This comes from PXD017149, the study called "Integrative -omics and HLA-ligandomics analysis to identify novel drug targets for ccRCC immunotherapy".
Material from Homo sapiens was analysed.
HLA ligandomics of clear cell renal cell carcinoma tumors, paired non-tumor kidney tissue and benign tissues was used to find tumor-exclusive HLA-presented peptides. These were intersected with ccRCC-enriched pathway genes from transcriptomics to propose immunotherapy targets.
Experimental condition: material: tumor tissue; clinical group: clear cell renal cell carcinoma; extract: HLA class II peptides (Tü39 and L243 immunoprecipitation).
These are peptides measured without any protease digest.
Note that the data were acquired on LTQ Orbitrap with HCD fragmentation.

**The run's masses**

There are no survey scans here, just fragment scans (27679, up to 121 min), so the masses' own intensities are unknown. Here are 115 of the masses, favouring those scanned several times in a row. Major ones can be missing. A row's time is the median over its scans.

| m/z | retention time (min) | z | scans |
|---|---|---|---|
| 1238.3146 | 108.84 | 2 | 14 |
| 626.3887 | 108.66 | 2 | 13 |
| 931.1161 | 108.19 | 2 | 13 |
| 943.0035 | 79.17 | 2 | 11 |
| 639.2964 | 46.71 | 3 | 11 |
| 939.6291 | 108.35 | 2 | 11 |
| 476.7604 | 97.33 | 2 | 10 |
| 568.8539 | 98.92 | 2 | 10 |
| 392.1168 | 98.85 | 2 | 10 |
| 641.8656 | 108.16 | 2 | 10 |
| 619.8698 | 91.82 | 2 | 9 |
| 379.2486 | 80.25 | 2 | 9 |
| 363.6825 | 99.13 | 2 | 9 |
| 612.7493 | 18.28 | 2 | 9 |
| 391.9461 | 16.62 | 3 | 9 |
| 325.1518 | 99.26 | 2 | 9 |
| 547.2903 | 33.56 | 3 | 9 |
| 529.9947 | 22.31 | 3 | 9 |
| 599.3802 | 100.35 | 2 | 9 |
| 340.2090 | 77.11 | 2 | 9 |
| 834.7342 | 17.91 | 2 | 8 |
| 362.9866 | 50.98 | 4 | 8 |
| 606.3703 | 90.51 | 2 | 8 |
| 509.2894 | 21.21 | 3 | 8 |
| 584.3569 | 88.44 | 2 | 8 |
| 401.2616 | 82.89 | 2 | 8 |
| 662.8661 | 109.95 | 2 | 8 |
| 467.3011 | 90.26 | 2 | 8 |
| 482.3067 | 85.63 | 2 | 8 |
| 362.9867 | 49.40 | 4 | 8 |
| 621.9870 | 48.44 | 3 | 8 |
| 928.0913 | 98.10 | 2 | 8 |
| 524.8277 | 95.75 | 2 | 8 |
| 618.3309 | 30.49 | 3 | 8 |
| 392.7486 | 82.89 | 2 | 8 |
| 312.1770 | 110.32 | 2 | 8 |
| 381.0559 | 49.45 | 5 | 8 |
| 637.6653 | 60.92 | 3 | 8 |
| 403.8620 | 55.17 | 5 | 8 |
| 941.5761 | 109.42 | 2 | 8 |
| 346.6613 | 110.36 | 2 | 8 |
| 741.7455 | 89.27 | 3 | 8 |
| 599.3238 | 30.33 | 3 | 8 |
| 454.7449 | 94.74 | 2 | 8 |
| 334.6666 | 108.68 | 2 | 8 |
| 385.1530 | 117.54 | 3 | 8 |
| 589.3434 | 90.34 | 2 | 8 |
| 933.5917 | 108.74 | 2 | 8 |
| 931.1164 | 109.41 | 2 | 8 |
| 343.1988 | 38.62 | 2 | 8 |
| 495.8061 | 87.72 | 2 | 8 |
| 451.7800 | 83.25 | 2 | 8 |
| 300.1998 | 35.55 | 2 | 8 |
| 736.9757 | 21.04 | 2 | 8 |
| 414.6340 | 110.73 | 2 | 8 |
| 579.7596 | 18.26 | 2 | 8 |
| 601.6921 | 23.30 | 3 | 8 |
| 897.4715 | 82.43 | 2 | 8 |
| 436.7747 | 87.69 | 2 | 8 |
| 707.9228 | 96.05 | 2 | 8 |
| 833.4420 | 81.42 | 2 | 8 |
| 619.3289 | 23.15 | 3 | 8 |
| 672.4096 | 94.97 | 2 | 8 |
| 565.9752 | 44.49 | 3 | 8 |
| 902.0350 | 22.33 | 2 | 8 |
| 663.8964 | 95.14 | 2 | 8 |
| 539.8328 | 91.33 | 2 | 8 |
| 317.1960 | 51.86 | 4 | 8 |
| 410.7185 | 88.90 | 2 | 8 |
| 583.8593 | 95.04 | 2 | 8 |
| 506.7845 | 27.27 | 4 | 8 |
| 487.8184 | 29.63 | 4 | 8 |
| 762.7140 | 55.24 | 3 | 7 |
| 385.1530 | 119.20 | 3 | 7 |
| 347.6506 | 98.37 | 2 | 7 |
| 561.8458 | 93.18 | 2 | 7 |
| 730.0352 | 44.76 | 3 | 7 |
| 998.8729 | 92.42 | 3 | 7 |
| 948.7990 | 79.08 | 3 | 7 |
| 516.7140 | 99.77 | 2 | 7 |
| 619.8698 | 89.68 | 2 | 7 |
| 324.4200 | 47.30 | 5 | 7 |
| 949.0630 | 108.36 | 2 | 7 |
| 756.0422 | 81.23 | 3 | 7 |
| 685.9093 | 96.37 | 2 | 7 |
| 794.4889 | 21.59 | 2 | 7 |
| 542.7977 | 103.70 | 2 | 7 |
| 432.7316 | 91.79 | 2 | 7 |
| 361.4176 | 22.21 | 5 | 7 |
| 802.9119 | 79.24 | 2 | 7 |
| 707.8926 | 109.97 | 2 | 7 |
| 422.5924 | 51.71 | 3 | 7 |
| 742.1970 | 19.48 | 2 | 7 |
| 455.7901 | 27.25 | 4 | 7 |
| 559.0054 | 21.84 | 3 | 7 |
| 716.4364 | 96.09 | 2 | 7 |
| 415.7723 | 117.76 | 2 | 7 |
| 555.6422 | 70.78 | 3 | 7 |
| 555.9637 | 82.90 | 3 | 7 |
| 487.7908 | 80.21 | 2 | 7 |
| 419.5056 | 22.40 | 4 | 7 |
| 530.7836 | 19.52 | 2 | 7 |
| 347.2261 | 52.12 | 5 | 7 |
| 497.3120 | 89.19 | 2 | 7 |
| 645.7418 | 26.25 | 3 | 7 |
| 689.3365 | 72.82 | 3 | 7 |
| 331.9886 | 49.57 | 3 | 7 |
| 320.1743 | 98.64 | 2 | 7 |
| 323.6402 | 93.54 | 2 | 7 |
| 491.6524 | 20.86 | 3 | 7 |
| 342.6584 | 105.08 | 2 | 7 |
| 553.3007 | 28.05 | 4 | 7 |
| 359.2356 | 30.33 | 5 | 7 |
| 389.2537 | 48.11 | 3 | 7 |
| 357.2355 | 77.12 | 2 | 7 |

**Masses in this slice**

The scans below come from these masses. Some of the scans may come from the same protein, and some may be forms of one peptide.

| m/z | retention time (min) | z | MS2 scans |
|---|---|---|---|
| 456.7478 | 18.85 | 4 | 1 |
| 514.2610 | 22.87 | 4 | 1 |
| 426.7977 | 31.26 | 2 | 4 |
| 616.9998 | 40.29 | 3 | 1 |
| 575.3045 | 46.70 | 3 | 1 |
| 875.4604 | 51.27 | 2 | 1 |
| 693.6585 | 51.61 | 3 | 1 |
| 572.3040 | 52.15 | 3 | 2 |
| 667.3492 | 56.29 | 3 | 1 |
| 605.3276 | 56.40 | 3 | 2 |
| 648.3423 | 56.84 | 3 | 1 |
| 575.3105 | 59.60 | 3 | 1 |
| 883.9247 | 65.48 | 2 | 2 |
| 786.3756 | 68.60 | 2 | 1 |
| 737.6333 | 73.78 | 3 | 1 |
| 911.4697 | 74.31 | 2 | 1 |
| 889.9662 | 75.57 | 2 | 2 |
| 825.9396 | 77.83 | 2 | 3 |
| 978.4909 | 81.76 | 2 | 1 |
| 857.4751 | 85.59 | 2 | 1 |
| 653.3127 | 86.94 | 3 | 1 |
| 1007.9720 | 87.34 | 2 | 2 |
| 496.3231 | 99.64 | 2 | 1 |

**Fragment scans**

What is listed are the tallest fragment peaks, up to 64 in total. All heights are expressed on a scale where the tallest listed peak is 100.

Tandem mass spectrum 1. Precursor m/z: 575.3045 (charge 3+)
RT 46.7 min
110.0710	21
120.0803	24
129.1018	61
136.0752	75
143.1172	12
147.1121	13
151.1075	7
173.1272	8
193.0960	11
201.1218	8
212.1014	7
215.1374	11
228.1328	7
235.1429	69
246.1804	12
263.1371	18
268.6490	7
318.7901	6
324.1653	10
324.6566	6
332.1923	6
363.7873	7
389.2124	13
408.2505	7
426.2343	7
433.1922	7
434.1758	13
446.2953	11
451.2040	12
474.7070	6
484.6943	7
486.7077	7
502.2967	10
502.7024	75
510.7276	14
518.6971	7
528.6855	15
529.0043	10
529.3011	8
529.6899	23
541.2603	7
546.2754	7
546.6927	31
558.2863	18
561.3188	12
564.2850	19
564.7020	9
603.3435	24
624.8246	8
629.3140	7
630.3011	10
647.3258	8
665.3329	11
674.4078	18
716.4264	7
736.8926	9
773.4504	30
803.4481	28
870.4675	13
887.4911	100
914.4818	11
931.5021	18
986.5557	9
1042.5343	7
Top candidate: QHGQITQQELDTVVK
Match confidence: firm
Lower-ranked matches: nothing close
Peak labels:
147.1121	y(1)
246.1804	y(2)
173.1272	y(3)^2
446.2953	y(4)
561.3188	y(5)
674.4078	y(6)
803.4481	y(7)
931.5021	y(8)
451.2040	b(4)
564.2850	b(5)
665.3329	b(6)
129.1018	y(1)-H2O
215.1374	y(4)-NH3^2
914.4818	y(8)-NH3
1042.5343	y(9)-NH3
433.1922	b(4)-H2O
434.1758	b(4)-NH3
546.2754	b(5)-H2O
647.3258	b(6)-H2O
324.1653	b(6)-H2O^2
324.6566	b(6)-NH3^2
110.0710	imm. H

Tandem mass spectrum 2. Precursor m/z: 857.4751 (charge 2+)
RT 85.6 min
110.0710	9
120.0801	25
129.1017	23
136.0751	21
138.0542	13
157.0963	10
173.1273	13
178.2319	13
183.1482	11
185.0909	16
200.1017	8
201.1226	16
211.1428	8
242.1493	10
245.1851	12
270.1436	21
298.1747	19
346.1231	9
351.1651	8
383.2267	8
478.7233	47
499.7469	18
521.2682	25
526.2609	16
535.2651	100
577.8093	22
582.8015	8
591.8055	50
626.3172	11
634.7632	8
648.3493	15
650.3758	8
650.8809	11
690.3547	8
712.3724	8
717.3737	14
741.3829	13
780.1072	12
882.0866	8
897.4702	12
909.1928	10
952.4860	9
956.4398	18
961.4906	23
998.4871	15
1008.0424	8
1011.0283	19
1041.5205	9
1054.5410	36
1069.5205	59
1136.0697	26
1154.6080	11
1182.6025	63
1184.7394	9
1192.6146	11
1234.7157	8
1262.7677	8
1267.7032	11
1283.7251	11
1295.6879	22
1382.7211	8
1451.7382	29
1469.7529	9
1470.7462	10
Top candidate: LPSARTDEQALLSSIL
Match confidence: firm
Lower-ranked matches: nothing close
Peak labels:
245.1851	y(2)
211.1428	b(2)
298.1747	b(3)
741.3829	b(7)
998.4871	b(9)
499.7469	b(9)^2
1069.5205	b(10)
535.2651	b(10)^2
1182.6025	b(11)
591.8055	b(11)^2
1295.6879	b(12)
648.3493	b(12)^2
1382.7211	b(13)
1469.7529	b(14)
526.2609	b(10)-H2O^2
582.8015	b(11)-H2O^2
1451.7382	b(14)-H2O
183.1482	a(2)
1041.5205	a(10)
1154.6080	a(11)
157.0963	int. PS-CO
173.1273	int. LS-CO
185.0909	int. PS
200.1017	int. QA
201.1226	int. LS
346.1231	int. TDE
1470.7462	b(14) iso1

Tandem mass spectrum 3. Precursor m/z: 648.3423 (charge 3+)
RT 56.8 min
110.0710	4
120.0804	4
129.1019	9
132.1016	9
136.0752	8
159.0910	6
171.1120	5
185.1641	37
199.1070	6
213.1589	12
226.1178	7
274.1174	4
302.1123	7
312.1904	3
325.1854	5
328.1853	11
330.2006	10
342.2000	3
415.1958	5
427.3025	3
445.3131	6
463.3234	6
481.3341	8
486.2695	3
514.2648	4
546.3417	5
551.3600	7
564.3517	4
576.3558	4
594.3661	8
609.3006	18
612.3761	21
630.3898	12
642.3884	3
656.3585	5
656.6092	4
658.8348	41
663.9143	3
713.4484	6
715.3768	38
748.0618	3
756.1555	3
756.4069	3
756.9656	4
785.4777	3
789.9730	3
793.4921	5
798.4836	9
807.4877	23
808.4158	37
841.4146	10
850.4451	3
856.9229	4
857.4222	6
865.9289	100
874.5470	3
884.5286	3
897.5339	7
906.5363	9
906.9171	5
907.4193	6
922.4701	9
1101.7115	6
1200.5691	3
Top candidate: VIDWLVSNQSVRNRQE
Match confidence: good
Lower-ranked matches: nothing close
Peak labels:
609.3006	y(10)^2
658.8348	y(11)^2
715.3768	y(12)^2
808.4158	y(13)^2
865.9289	y(14)^2
922.4701	y(15)^2
213.1589	b(2)
328.1853	b(3)
514.2648	b(4)
415.1958	y(3)-NH3
1200.5691	y(10)-NH3
856.9229	y(14)-H2O^2
857.4222	y(14)-NH3^2
185.1641	a(2)
486.2695	a(4)
274.1174	int. DW-CO
302.1123	int. DW
159.0910	imm. W

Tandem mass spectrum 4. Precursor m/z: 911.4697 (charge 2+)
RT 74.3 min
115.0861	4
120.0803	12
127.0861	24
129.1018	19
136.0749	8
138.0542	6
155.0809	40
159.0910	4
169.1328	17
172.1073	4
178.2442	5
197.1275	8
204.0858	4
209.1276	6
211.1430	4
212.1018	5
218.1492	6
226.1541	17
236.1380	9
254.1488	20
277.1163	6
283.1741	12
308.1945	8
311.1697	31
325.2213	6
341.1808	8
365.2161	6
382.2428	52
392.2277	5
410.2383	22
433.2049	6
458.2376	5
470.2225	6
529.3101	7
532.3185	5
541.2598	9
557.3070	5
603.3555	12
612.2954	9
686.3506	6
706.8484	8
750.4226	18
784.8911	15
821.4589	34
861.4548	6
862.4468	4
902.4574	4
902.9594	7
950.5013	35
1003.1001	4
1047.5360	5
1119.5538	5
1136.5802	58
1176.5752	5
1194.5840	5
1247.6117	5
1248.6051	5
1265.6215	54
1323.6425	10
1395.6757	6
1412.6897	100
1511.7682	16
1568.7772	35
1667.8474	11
Top candidate: GPVGVFEWEAFARGTKA
Match confidence: firm
Lower-ranked matches: nothing close
Peak labels:
218.1492	y(2)
532.3185	y(5)
603.3555	y(6)
750.4226	y(7)
821.4589	y(8)
950.5013	y(9)
1136.5802	y(10)
1265.6215	y(11)
1412.6897	y(12)
706.8484	y(12)^2
1511.7682	y(13)
1568.7772	y(14)
784.8911	y(14)^2
1667.8474	y(15)
155.0809	b(2)
254.1488	b(3)
311.1697	b(4)
410.2383	b(5)
557.3070	b(6)
686.3506	b(7)
1119.5538	y(10)-NH3
1247.6117	y(11)-H2O
1248.6051	y(11)-NH3
1395.6757	y(12)-NH3
236.1380	b(3)-H2O
392.2277	b(5)-H2O
127.0861	a(2)
226.1541	a(3)
283.1741	a(4)
382.2428	a(5)
529.3101	a(6)
902.4574	prec-H2O^2
902.9594	prec-NH3^2
169.1328	int. PV-CO
197.1275	int. PV
277.1163	int. FE
433.2049	int. GVFE
120.0803	imm. F
159.0910	imm. W

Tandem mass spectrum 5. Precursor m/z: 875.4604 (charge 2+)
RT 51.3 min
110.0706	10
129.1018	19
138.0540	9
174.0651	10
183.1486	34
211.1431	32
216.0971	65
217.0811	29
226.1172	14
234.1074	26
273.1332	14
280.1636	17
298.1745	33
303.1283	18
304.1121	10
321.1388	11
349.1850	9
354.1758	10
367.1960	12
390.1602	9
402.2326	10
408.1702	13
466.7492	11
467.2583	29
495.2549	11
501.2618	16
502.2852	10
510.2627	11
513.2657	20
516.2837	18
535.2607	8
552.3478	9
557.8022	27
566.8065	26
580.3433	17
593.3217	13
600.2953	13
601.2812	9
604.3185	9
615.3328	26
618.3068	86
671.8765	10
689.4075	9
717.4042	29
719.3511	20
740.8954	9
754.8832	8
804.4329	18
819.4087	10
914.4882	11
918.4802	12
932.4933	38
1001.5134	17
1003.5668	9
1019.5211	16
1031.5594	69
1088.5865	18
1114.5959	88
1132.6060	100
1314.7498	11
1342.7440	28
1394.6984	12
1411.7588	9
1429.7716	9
Top candidate: LPQQIHSQVTPLSSQS
Match confidence: firm
Lower-ranked matches: nothing close
Peak labels:
234.1074	y(2)
321.1388	y(3)
408.1702	y(4)
618.3068	y(6)
719.3511	y(7)
211.1431	b(2)
467.2583	b(4)
580.3433	b(5)
717.4042	b(6)
804.4329	b(7)
932.4933	b(8)
466.7492	b(8)^2
1031.5594	b(9)
516.2837	b(9)^2
1132.6060	b(10)
566.8065	b(10)^2
615.3328	b(11)^2
1342.7440	b(12)
671.8765	b(12)^2
1429.7716	b(13)
216.0971	y(2)-H2O
217.0811	y(2)-NH3
303.1283	y(3)-H2O
304.1121	y(3)-NH3
390.1602	y(4)-H2O
600.2953	y(6)-H2O
601.2812	y(6)-NH3
914.4882	b(8)-H2O
1114.5959	b(10)-H2O
557.8022	b(10)-H2O^2
1411.7588	b(13)-H2O
183.1486	a(2)
552.3478	a(5)
689.4075	a(6)
1003.5668	a(9)
1314.7498	a(12)
226.1172	int. PQ
280.1636	int. VTP-H2O
298.1745	int. VTP
354.1758	int. PQQ
513.2657	int. PLSSQ
604.3185	int. PQQIH
110.0706	imm. H

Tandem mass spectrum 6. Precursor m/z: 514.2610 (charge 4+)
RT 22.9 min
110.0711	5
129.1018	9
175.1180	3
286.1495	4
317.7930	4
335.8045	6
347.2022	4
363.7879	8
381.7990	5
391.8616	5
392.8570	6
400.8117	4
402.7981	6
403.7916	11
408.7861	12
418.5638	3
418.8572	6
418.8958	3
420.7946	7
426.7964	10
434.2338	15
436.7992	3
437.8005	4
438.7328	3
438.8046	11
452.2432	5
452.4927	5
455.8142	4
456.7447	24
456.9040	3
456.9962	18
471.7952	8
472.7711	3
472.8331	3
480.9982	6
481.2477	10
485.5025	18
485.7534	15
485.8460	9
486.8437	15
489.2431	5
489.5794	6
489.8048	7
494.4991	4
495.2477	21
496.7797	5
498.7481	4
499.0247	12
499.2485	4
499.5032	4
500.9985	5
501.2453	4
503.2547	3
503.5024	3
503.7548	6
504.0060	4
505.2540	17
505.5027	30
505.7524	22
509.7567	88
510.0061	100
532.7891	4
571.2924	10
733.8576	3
Top candidate: DDGRRTLRVQGNDHSATR
Match confidence: good
Lower-ranked matches: nothing close
Peak labels:
175.1180	y(1)
347.2022	y(3)
434.2338	y(4)
571.2924	y(5)
286.1495	y(5)^2
456.7447	y(16)^4
485.5025	y(17)^4
418.8958	b(11)^3
456.9040	b(12)^3
495.2477	b(13)^3
733.8576	b(13)-NH3^2
509.7567	prec-H2O^4
510.0061	prec-NH3^4
110.0711	imm. H
456.9962	y(16)^4 iso1
485.7534	y(17)^4 iso1

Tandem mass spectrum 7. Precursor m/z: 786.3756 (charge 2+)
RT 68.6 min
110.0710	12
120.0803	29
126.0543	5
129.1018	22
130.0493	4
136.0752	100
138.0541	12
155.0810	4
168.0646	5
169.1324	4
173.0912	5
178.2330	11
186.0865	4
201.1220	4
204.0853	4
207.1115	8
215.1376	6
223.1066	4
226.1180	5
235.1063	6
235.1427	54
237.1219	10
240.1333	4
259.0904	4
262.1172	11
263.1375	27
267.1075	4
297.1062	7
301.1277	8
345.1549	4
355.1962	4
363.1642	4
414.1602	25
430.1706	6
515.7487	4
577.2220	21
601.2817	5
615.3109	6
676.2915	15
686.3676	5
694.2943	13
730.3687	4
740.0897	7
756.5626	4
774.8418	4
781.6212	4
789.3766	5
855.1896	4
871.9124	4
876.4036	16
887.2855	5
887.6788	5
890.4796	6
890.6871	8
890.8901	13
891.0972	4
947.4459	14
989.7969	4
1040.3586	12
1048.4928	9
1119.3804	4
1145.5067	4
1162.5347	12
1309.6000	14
Top candidate: YVFNTASLVYHEE
Match confidence: firm
Lower-ranked matches: nothing close
Peak labels:
414.1602	y(3)
577.2220	y(4)
676.2915	y(5)
789.3766	y(6)
876.4036	y(7)
947.4459	y(8)
1048.4928	y(9)
1162.5347	y(10)
1309.6000	y(11)
263.1375	b(2)
130.0493	y(1)-H2O
259.0904	y(2)-H2O
515.7487	y(9)-H2O^2
1145.5067	y(10)-NH3
235.1427	a(2)
155.0810	int. TA-H2O
173.0912	int. TA
201.1220	int. SL
262.1172	int. FN
267.1075	int. HE
301.1277	int. YH
345.1549	int. FNT-H2O
363.1642	int. FNT
430.1706	int. YHE
110.0710	imm. H
120.0803	imm. F
136.0752	imm. Y

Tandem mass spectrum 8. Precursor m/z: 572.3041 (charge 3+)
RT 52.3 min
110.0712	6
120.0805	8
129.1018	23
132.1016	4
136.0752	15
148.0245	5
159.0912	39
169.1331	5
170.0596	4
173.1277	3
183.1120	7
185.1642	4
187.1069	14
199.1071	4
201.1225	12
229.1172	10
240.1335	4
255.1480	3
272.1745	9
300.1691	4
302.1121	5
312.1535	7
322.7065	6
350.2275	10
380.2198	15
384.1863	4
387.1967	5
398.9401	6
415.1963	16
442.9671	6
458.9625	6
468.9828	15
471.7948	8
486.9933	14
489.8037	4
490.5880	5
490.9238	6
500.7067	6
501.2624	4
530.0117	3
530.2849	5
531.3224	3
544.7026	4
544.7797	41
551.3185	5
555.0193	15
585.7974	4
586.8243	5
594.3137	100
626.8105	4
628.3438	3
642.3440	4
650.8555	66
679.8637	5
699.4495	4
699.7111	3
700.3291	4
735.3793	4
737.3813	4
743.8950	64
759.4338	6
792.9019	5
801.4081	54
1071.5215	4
Top candidate: IDWLVSNQSVRNRQ
Match confidence: firm
Lower-ranked matches: nothing close
Peak labels:
501.2624	y(8)^2
544.7797	y(9)^2
594.3137	y(10)^2
650.8555	y(11)^2
743.8950	y(12)^2
801.4081	y(13)^2
229.1172	b(2)
415.1963	b(3)
1071.5215	y(9)-NH3
585.7974	y(10)-NH3^2
642.3440	y(11)-NH3^2
735.3793	y(12)-NH3^2
792.9019	y(13)-NH3^2
201.1225	a(2)
187.1069	int. VS
272.1745	int. WL-CO
300.1691	int. WL
302.1121	int. DW
159.0912	imm. W

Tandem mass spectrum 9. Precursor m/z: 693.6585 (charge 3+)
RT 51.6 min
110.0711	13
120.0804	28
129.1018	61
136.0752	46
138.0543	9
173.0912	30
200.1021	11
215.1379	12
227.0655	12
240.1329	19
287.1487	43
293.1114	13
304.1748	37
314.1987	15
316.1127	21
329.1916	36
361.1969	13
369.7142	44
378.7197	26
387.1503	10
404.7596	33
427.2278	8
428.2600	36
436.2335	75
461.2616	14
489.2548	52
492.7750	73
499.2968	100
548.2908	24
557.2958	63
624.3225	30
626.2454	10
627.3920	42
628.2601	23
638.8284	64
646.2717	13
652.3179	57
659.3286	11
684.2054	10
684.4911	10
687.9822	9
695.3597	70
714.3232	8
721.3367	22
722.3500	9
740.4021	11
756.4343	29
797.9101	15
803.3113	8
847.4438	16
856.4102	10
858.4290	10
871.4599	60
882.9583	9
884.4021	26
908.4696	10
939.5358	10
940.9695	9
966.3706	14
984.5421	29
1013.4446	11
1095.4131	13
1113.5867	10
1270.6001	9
Top candidate: not identified

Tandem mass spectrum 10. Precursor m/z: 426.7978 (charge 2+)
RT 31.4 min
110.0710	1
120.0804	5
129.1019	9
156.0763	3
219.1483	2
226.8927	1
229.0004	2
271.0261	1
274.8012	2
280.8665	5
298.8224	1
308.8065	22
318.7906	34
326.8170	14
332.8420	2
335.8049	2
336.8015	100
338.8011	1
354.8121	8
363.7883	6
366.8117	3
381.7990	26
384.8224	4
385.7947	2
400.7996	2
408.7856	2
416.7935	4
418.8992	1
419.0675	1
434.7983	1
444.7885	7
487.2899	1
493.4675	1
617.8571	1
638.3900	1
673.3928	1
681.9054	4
Top candidate: not identified

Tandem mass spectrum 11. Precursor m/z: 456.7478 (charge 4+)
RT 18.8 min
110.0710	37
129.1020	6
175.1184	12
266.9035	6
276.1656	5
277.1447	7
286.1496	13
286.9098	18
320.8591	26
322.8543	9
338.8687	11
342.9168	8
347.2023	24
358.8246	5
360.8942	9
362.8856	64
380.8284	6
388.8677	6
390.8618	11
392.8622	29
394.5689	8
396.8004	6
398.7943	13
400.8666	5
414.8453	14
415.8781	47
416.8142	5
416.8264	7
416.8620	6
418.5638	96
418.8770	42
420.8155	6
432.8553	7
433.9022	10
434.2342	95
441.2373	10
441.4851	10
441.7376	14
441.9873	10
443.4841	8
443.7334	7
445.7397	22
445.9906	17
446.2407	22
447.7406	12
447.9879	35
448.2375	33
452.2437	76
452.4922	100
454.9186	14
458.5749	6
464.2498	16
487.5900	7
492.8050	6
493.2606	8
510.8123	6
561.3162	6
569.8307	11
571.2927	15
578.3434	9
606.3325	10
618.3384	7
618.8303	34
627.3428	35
Relative to scan 6, the neutral mass is about 230.05 Da lighter. Shared peaks include that scan's y(1), y(3), y(4), y(5) and y(5)^2. Moved by the same mass, divided by the ion's charge: scan 6's b(13)^3 to 418.5638 (b(11)^3 here).
Top candidate: GRRTLRVQGNDHSATR
Match confidence: good
Lower-ranked matches: nothing close
Peak labels:
175.1184	y(1)
276.1656	y(2)
347.2023	y(3)
434.2342	y(4)
571.2927	y(5)
286.1496	y(5)^2
569.8307	b(10)^2
627.3428	b(11)^2
418.5638	b(11)^3
464.2498	b(12)^3
493.2606	b(13)^3
277.1447	y(5)-H2O^2
561.3162	b(10)-NH3^2
618.3384	b(11)-H2O^2
618.8303	b(11)-NH3^2
452.2437	prec-H2O^4
452.4922	prec-NH3^4
110.0710	imm. H

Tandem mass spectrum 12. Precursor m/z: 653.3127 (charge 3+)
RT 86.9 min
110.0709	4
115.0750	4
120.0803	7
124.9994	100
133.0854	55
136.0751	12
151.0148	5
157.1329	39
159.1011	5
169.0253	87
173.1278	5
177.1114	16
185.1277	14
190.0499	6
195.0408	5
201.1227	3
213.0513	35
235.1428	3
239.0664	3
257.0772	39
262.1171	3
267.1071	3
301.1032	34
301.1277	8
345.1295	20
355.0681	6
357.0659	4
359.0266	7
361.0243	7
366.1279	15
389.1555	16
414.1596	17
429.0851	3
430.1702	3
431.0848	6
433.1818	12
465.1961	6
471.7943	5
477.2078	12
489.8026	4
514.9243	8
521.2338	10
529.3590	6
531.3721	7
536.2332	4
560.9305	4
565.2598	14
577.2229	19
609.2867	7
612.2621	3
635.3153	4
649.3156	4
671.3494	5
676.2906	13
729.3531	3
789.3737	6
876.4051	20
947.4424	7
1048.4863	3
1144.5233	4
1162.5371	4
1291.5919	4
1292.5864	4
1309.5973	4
Relative to scan 7, the neutral mass is about 386.18 Da heavier. The peaks in common include scan 7's y(4), y(5), y(6), y(7), y(8), y(9), y(10) and y(11). Shifted by that mass: scan 7's b(2) to 649.3156 (b(6) here).
Top candidate: AISDYVFNTASLVYHEE
Match confidence: firm
Lower-ranked matches: nothing close
Peak labels:
414.1596	y(3)
577.2229	y(4)
676.2906	y(5)
789.3737	y(6)
876.4051	y(7)
947.4424	y(8)
1048.4863	y(9)
1162.5371	y(10)
1309.5973	y(11)
185.1277	b(2)
649.3156	b(6)
1144.5233	y(10)-H2O
1291.5919	y(11)-H2O
157.1329	a(2)
366.1279	int. SDY
430.1702	int. YHE
465.1961	int. SDYV
110.0709	imm. H
120.0803	imm. F
136.0751	imm. Y
1292.5864	y(11)-H2O iso1

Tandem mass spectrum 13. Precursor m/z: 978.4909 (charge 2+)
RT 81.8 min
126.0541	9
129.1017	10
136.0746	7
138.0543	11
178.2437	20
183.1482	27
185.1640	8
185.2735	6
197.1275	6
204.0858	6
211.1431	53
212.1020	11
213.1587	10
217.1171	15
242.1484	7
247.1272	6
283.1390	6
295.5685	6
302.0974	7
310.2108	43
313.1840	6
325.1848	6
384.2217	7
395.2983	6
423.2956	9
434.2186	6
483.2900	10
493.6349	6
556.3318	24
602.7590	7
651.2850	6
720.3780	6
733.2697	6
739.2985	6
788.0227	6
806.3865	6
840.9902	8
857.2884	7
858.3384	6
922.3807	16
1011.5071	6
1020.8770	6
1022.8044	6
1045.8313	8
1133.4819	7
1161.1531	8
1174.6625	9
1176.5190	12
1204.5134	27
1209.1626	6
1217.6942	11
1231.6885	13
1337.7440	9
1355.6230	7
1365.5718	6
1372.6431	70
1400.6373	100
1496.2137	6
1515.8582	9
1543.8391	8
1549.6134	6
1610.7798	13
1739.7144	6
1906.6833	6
Top candidate: DADSTEFRPNAPVPLVID
Match confidence: firm
Lower-ranked matches: nothing close
Peak labels:
247.1272	y(2)
556.3318	y(5)
1337.7440	y(12)
302.0974	b(3)
922.3807	b(8)
1133.4819	b(10)
1204.5134	b(11)
602.7590	b(11)^2
651.2850	b(12)^2
1400.6373	b(13)
1610.7798	b(15)
1176.5190	a(11)
1372.6431	a(13)
283.1390	int. PNA
310.2108	int. VPL
423.2956	int. PLVI

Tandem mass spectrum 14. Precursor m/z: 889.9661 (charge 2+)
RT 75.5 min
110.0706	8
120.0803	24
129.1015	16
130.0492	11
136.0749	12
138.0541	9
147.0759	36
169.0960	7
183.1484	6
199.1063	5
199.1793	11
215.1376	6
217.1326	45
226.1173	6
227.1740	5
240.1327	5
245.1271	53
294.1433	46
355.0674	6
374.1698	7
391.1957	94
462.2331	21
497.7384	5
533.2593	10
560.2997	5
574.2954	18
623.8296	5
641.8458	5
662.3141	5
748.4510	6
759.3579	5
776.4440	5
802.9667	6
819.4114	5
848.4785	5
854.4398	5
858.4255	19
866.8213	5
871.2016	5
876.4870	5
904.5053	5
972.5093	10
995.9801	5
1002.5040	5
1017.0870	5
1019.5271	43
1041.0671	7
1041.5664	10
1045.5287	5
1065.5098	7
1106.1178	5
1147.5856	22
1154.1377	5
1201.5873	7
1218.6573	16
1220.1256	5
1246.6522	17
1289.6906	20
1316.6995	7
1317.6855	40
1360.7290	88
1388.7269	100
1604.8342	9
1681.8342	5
Top candidate: FPLRYVQDQVAAPFQ
Match confidence: firm
Lower-ranked matches: nothing close
Peak labels:
147.0759	y(1)
294.1433	y(2)
391.1957	y(3)
462.2331	y(4)
245.1271	b(2)
776.4440	b(6)
904.5053	b(7)
1019.5271	b(8)
1147.5856	b(9)
574.2954	b(9)^2
1246.6522	b(10)
623.8296	b(10)^2
1317.6855	b(11)
1388.7269	b(12)
130.0492	y(1)-NH3
374.1698	y(3)-NH3
1002.5040	b(8)-NH3
217.1326	a(2)
748.4510	a(6)
1218.6573	a(10)
1289.6906	a(11)
1360.7290	a(12)
169.0960	int. AP
240.1327	int. AAP
120.0803	imm. F
136.0749	imm. Y

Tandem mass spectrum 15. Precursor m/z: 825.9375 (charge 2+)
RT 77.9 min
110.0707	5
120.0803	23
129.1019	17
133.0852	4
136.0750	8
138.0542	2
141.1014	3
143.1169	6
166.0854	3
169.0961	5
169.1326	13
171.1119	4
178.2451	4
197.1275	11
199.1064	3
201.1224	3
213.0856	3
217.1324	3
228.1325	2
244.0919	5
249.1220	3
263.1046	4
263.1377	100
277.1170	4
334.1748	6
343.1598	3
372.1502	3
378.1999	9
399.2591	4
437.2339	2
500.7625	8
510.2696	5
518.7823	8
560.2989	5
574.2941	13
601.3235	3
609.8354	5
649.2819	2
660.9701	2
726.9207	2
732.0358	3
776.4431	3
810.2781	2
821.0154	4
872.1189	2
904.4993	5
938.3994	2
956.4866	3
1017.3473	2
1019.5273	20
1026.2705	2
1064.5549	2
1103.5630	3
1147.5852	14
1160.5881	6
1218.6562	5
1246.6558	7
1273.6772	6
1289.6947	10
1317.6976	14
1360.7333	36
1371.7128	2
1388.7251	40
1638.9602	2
Relative to scan 14, the neutral mass is about 128.06 Da lighter. The peaks in common include scan 14's b(6), b(7), b(8), b(9), b(9)^2, b(10), b(11) and b(12). Moved by the same mass: that scan's y(2) to 166.0854 (y(1) here), y(3) to 263.1377 (y(2) here), y(4) to 334.1748 (y(3) here).
Top candidate: FPLRYVQDQVAAPF
Match confidence: firm
Lower-ranked matches: nothing close
Peak labels:
166.0854	y(1)
263.1377	y(2)
334.1748	y(3)
776.4431	b(6)
904.4993	b(7)
1019.5273	b(8)
510.2696	b(8)^2
1147.5852	b(9)
574.2941	b(9)^2
1246.6558	b(10)
1317.6976	b(11)
1388.7251	b(12)
956.4866	y(9)-H2O
217.1324	a(2)
1218.6562	a(10)
1289.6947	a(11)
1360.7333	a(12)
141.1014	int. AP-CO
169.0961	int. AP
228.1325	int. VQ
244.0919	int. QD
343.1598	int. VQD
372.1502	int. QDQ
120.0803	imm. F
136.0750	imm. Y
Probably co-isolated: AVFESDVNLKGIPVY/2 at m/z 825.94, with b(2) 171.1119, y(3) 378.1999, b(6) 649.2819, b(10) 1103.5630, b(11) 1160.5881, b(12) 1273.6772

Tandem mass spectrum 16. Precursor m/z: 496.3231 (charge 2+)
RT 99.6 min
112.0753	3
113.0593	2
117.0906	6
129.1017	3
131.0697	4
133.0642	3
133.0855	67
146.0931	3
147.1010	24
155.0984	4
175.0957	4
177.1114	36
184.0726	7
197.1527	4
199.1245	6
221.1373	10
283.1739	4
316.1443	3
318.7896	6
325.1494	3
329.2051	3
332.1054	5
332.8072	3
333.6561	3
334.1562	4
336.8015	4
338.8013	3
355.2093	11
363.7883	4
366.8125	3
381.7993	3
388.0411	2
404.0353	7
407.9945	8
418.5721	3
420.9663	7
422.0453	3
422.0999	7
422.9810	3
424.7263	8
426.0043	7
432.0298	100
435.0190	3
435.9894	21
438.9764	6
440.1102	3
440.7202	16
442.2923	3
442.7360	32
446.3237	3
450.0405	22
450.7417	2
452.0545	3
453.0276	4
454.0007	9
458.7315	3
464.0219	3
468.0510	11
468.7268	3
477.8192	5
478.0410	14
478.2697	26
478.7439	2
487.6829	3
Top candidate: unidentified

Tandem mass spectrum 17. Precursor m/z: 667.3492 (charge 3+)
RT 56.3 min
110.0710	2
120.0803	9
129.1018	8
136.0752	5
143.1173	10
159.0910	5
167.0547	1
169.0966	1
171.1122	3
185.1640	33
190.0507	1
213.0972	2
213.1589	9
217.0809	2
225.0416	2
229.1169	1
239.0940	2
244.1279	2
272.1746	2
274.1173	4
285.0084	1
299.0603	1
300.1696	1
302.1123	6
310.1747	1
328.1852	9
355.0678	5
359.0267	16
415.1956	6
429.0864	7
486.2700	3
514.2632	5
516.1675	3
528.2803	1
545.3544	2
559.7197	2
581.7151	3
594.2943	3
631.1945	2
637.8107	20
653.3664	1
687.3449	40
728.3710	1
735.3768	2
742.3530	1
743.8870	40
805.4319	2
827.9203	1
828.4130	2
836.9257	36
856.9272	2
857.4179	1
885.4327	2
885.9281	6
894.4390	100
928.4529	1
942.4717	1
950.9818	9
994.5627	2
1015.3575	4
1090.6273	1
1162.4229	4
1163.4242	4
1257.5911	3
Against scan 3, the neutral mass is about 57.02 Da heavier. Recurring here: scan 3's b(2), b(3) and b(4). Moved by the same mass, divided by the ion's charge: that scan's y(10)^2 to 637.8107 (y(11)^2 here), y(11)^2 to 687.3449 (y(12)^2 here), y(12)^2 to 743.8870 (y(13)^2 here), y(13)^2 to 836.9257 (y(14)^2 here), y(14)^2 to 894.4390 (y(15)^2 here).
Top candidate: VIDWLVSNQSVRNRQEG
Match confidence: good
Lower-ranked matches: nothing close
Peak labels:
594.2943	y(10)^2
637.8107	y(11)^2
687.3449	y(12)^2
743.8870	y(13)^2
836.9257	y(14)^2
894.4390	y(15)^2
950.9818	y(16)^2
213.1589	b(2)
328.1852	b(3)
514.2632	b(4)
742.3530	y(6)-NH3
928.4529	y(8)-NH3
1257.5911	y(11)-NH3
735.3768	y(13)-NH3^2
827.9203	y(14)-H2O^2
828.4130	y(14)-NH3^2
885.4327	y(15)-H2O^2
885.9281	y(15)-NH3^2
942.4717	y(16)-NH3^2
310.1747	b(3)-H2O
185.1640	a(2)
486.2700	a(4)
229.1169	int. ID
272.1746	int. WL-CO
274.1173	int. DW-CO
300.1696	int. WL
302.1123	int. DW
415.1956	int. IDW
528.2803	int. IDWL
159.0910	imm. W

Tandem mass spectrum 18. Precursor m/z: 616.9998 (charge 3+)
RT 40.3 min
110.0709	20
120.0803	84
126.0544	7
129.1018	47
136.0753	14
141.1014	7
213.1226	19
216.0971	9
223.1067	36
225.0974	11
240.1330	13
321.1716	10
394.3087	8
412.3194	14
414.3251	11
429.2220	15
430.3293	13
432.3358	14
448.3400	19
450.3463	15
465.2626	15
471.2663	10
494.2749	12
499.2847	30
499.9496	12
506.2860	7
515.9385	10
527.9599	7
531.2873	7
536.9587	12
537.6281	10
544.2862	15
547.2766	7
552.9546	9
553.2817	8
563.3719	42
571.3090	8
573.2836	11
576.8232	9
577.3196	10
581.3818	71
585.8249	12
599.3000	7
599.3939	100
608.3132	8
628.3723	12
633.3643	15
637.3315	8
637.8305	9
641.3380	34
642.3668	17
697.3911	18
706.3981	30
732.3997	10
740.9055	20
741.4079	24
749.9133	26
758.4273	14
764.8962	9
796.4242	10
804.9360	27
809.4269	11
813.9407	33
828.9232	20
Top candidate: EKQHLRIQHLQSQFG
Match confidence: firm
Lower-ranked matches: nothing close
Peak labels:
223.1067	y(2)
732.3997	y(12)^2
796.4242	y(13)^2
531.2873	y(13)^3
585.8249	b(9)^2
642.3668	b(10)^2
706.3981	b(11)^2
749.9133	b(12)^2
813.9407	b(13)^2
240.1330	b(2)-H2O
576.8232	b(9)-H2O^2
633.3643	b(10)-H2O^2
697.3911	b(11)-H2O^2
740.9055	b(12)-H2O^2
804.9360	b(13)-H2O^2
110.0709	imm. H
120.0803	imm. F
577.3196	b(9)-H2O^2 iso1
741.4079	b(12)-H2O^2 iso1

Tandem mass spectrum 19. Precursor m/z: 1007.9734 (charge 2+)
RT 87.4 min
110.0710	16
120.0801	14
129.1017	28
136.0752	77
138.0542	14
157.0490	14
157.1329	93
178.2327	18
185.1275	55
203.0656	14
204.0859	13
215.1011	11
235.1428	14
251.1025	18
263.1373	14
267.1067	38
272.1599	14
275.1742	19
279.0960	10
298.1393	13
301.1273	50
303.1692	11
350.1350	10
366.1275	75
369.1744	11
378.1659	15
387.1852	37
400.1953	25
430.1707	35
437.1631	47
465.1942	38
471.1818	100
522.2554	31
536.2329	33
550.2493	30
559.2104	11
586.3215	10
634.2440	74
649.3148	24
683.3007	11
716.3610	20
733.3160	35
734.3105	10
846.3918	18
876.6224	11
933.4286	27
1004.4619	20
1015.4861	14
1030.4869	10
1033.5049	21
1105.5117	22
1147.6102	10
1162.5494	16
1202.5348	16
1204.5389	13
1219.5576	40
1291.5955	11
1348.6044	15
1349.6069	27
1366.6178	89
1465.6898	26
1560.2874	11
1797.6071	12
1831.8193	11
Relative to scan 12, the neutral mass is about 57.02 Da heavier. Recurring here: that scan's b(2) and b(6). Moved by the same mass: scan 12's y(3) to 471.1818 (y(4) here), y(4) to 634.2440 (y(5) here), y(5) to 733.3160 (y(6) here), y(6) to 846.3918 (y(7) here), y(7) to 933.4286 (y(8) here).
Top candidate: AISDYVFNTASLVYHEEG
Match confidence: firm
Lower-ranked matches: nothing close
Peak labels:
471.1818	y(4)
634.2440	y(5)
733.3160	y(6)
846.3918	y(7)
933.4286	y(8)
1004.4619	y(9)
1105.5117	y(10)
1219.5576	y(11)
1366.6178	y(12)
1465.6898	y(13)
185.1275	b(2)
272.1599	b(3)
387.1852	b(4)
550.2493	b(5)
649.3148	b(6)
1202.5348	y(11)-NH3
1348.6044	y(12)-H2O
1349.6069	y(12)-NH3
369.1744	b(4)-H2O
157.1329	a(2)
522.2554	a(5)
203.0656	int. SD
235.1428	int. YV-CO
251.1025	int. DY-CO
263.1373	int. YV
267.1067	int. HE
279.0960	int. DY
301.1273	int. YH
366.1275	int. SDY
378.1659	int. DYV
400.1953	int. VYH
430.1707	int. YHE
465.1942	int. SDYV
559.2104	int. YHEE
110.0710	imm. H
120.0801	imm. F
136.0752	imm. Y

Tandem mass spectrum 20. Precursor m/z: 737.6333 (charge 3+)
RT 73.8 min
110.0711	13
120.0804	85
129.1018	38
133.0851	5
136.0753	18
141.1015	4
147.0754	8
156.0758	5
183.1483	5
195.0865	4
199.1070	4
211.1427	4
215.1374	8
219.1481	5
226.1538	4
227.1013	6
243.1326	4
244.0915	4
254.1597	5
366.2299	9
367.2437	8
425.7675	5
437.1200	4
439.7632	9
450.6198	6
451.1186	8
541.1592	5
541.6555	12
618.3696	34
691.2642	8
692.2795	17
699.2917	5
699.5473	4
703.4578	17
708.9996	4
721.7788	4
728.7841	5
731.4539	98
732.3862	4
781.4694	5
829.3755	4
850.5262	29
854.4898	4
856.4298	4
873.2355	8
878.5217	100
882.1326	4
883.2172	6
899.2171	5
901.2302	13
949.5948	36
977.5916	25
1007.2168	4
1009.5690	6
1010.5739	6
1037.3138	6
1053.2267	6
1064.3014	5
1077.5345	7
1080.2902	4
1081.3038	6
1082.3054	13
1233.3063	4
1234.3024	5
Top candidate: unknown

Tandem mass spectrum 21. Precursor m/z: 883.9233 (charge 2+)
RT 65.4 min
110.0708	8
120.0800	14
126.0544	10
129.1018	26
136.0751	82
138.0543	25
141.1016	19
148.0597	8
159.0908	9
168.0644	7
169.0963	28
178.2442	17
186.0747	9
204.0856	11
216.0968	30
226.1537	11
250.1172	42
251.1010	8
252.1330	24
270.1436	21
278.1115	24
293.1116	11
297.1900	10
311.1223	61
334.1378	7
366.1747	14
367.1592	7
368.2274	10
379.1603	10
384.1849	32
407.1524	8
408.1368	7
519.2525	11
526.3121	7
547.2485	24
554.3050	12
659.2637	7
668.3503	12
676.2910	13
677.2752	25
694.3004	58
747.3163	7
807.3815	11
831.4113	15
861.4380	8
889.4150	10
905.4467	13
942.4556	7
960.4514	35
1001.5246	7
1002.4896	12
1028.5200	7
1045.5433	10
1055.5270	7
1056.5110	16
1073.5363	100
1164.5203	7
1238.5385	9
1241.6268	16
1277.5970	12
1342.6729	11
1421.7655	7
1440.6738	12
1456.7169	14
Top candidate: APKAWNYELPATNYE
Match confidence: firm
Lower-ranked matches: nothing close
Peak labels:
148.0597	y(1)
311.1223	y(2)
694.3004	y(6)
807.3815	y(7)
169.0963	b(2)
297.1900	b(3)
368.2274	b(4)
554.3050	b(5)
668.3503	b(6)
831.4113	b(7)
960.4514	b(8)
1073.5363	b(9)
1241.6268	b(11)
1342.6729	b(12)
1456.7169	b(13)
293.1116	y(2)-H2O
407.1524	y(3)-H2O
408.1368	y(3)-NH3
676.2910	y(6)-H2O
677.2752	y(6)-NH3
1055.5270	b(9)-H2O
1056.5110	b(9)-NH3
141.1016	a(2)
526.3121	a(5)
1045.5433	a(9)
216.0968	int. TN
226.1537	int. PK
250.1172	int. NY-CO
252.1330	int. PAT-H2O
270.1436	int. PAT
278.1115	int. NY
379.1603	int. TNY
384.1849	int. PATN
547.2485	int. PATNY
136.0751	imm. Y
159.0908	imm. W

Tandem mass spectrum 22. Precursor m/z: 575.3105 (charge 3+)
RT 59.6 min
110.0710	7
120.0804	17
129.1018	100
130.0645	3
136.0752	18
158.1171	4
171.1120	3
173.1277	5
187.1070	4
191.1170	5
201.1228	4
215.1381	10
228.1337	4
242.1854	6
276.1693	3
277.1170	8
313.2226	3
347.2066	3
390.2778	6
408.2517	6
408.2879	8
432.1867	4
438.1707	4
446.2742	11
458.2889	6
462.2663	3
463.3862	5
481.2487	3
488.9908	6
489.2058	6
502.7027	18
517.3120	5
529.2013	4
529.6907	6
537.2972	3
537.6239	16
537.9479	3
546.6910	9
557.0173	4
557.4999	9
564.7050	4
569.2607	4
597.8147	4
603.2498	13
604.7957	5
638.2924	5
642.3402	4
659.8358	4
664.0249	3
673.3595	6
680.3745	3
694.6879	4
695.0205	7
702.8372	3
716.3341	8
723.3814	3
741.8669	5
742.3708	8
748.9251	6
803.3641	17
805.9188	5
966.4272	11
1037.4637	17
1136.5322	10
Top candidate: LKAFKVAYSLNGHEF
Match confidence: firm
Lower-ranked matches: nothing close
Peak labels:
432.1867	y(3)
489.2058	y(4)
603.2498	y(5)
716.3341	y(6)
803.3641	y(7)
966.4272	y(8)
1037.4637	y(9)
1136.5322	y(10)
741.8669	y(13)^2
805.9188	y(14)^2
242.1854	b(2)
313.2226	b(3)
277.1170	y(2)-H2O
347.2066	int. KAF
438.1707	int. NGHE
446.2742	int. AFKV
462.2663	int. KVAY
110.0710	imm. H
120.0804	imm. F
136.0752	imm. Y
742.3708	y(13)^2 iso1

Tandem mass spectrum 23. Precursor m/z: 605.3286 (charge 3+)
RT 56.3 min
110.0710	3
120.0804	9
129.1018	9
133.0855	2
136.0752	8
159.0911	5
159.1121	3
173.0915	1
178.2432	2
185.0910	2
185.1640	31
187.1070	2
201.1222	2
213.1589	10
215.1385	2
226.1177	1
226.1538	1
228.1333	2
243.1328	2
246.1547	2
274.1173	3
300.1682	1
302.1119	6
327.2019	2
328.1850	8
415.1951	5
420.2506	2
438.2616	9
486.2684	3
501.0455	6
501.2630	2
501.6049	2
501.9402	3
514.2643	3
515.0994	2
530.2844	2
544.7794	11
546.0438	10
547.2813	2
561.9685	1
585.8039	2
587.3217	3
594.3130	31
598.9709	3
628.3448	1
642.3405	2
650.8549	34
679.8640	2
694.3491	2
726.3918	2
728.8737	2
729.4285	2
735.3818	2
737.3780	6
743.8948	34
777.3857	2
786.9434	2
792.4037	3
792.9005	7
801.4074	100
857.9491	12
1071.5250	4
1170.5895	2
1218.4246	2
Relative to scan 8, this peptide measures about 99.07 Da heavier. Recurring here: that scan's y(8)^2, y(9)^2, y(10)^2, y(11)^2, y(12)^2 and y(13)^2. Shifted by that mass: that scan's b(2) to 328.1850 (b(3) here), b(3) to 514.2643 (b(4) here).
Top candidate: VIDWLVSNQSVRNRQ
Match confidence: firm
Lower-ranked matches: nothing close
Peak labels:
501.2630	y(8)^2
544.7794	y(9)^2
594.3130	y(10)^2
650.8549	y(11)^2
743.8948	y(12)^2
801.4074	y(13)^2
857.9491	y(14)^2
213.1589	b(2)
328.1850	b(3)
514.2643	b(4)
1071.5250	y(9)-NH3
1170.5895	y(10)-NH3
585.8039	y(10)-NH3^2
642.3405	y(11)-NH3^2
735.3818	y(12)-NH3^2
792.4037	y(13)-H2O^2
792.9005	y(13)-NH3^2
185.1640	a(2)
486.2684	a(4)
159.1121	int. VS-CO
187.1070	int. VS
274.1173	int. DW-CO
300.1682	int. WL
302.1119	int. DW
415.1951	int. IDW
159.0911	imm. W

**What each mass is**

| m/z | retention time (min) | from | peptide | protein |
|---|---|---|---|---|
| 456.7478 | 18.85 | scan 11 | GRRTLRVQGNDHSATR | ITIH4 |
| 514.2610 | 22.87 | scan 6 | DDGRRTLRVQGNDHSATR | ITIH4 |
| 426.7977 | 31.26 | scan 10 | unassigned | - |
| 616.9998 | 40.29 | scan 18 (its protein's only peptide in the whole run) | EKQHLRIQHLQSQFG | ANGPTL4 (rests on one peptide) |
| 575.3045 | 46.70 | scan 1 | QHGQITQQELDTVVK | LMAN1 |
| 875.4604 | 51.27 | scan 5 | LPQQIHSQVTPLSSQS | LTBP1 |
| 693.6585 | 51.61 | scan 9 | unassigned | - |
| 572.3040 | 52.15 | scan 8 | IDWLVSNQSVRNRQ | PLEK |
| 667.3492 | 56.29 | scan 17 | VIDWLVSNQSVRNRQEG | PLEK |
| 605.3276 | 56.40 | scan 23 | VIDWLVSNQSVRNRQ | PLEK |
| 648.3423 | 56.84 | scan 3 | VIDWLVSNQSVRNRQE | PLEK |
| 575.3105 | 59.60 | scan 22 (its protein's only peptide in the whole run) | LKAFKVAYSLNGHEF | MFGE8 (rests on one peptide) |
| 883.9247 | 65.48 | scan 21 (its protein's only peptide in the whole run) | APKAWNYELPATNYE | PROM1 (rests on one peptide) |
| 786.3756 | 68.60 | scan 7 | YVFNTASLVYHEE | LBP |
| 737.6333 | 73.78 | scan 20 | unassigned | - |
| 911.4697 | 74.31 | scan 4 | GPVGVFEWEAFARGTKA | PGK1 |
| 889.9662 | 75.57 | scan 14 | FPLRYVQDQVAAPFQ | LTBP1 |
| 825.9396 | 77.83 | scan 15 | FPLRYVQDQVAAPF | LTBP1 |
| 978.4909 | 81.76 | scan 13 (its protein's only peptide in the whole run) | DADSTEFRPNAPVPLVID | CTPS2 (rests on one peptide) |
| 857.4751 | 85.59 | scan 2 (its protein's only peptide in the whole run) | LPSARTDEQALLSSIL | LAMTOR1 (rests on one peptide) |
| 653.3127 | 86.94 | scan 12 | AISDYVFNTASLVYHEE | LBP |
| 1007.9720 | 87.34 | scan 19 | AISDYVFNTASLVYHEEG | LBP |
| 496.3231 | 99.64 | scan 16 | unassigned | - |

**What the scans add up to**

- Scans 3, 8, 17 and 23: 4 peptides of Pleckstrin (PLEK, P08567). These scans cover residues 161-177 of its 350 residues.
- Scans 5, 14 and 15: 3 peptides of Latent-transforming growth factor beta-binding protein 1 (LTBP1, Q14766). These scans cover residues 281-296 and 330-344 of its 1721 residues.
- Scans 6 and 11: 2 peptides of Inter-alpha-trypsin inhibitor heavy chain H4 (ITIH4, Q14624). These scans cover residues 891-908 of its 930 residues.
- Scans 7, 12 and 19: 3 peptides of Lipopolysaccharide-binding protein (LBP, P18428). These scans cover residues 280-297 of its 481 residues.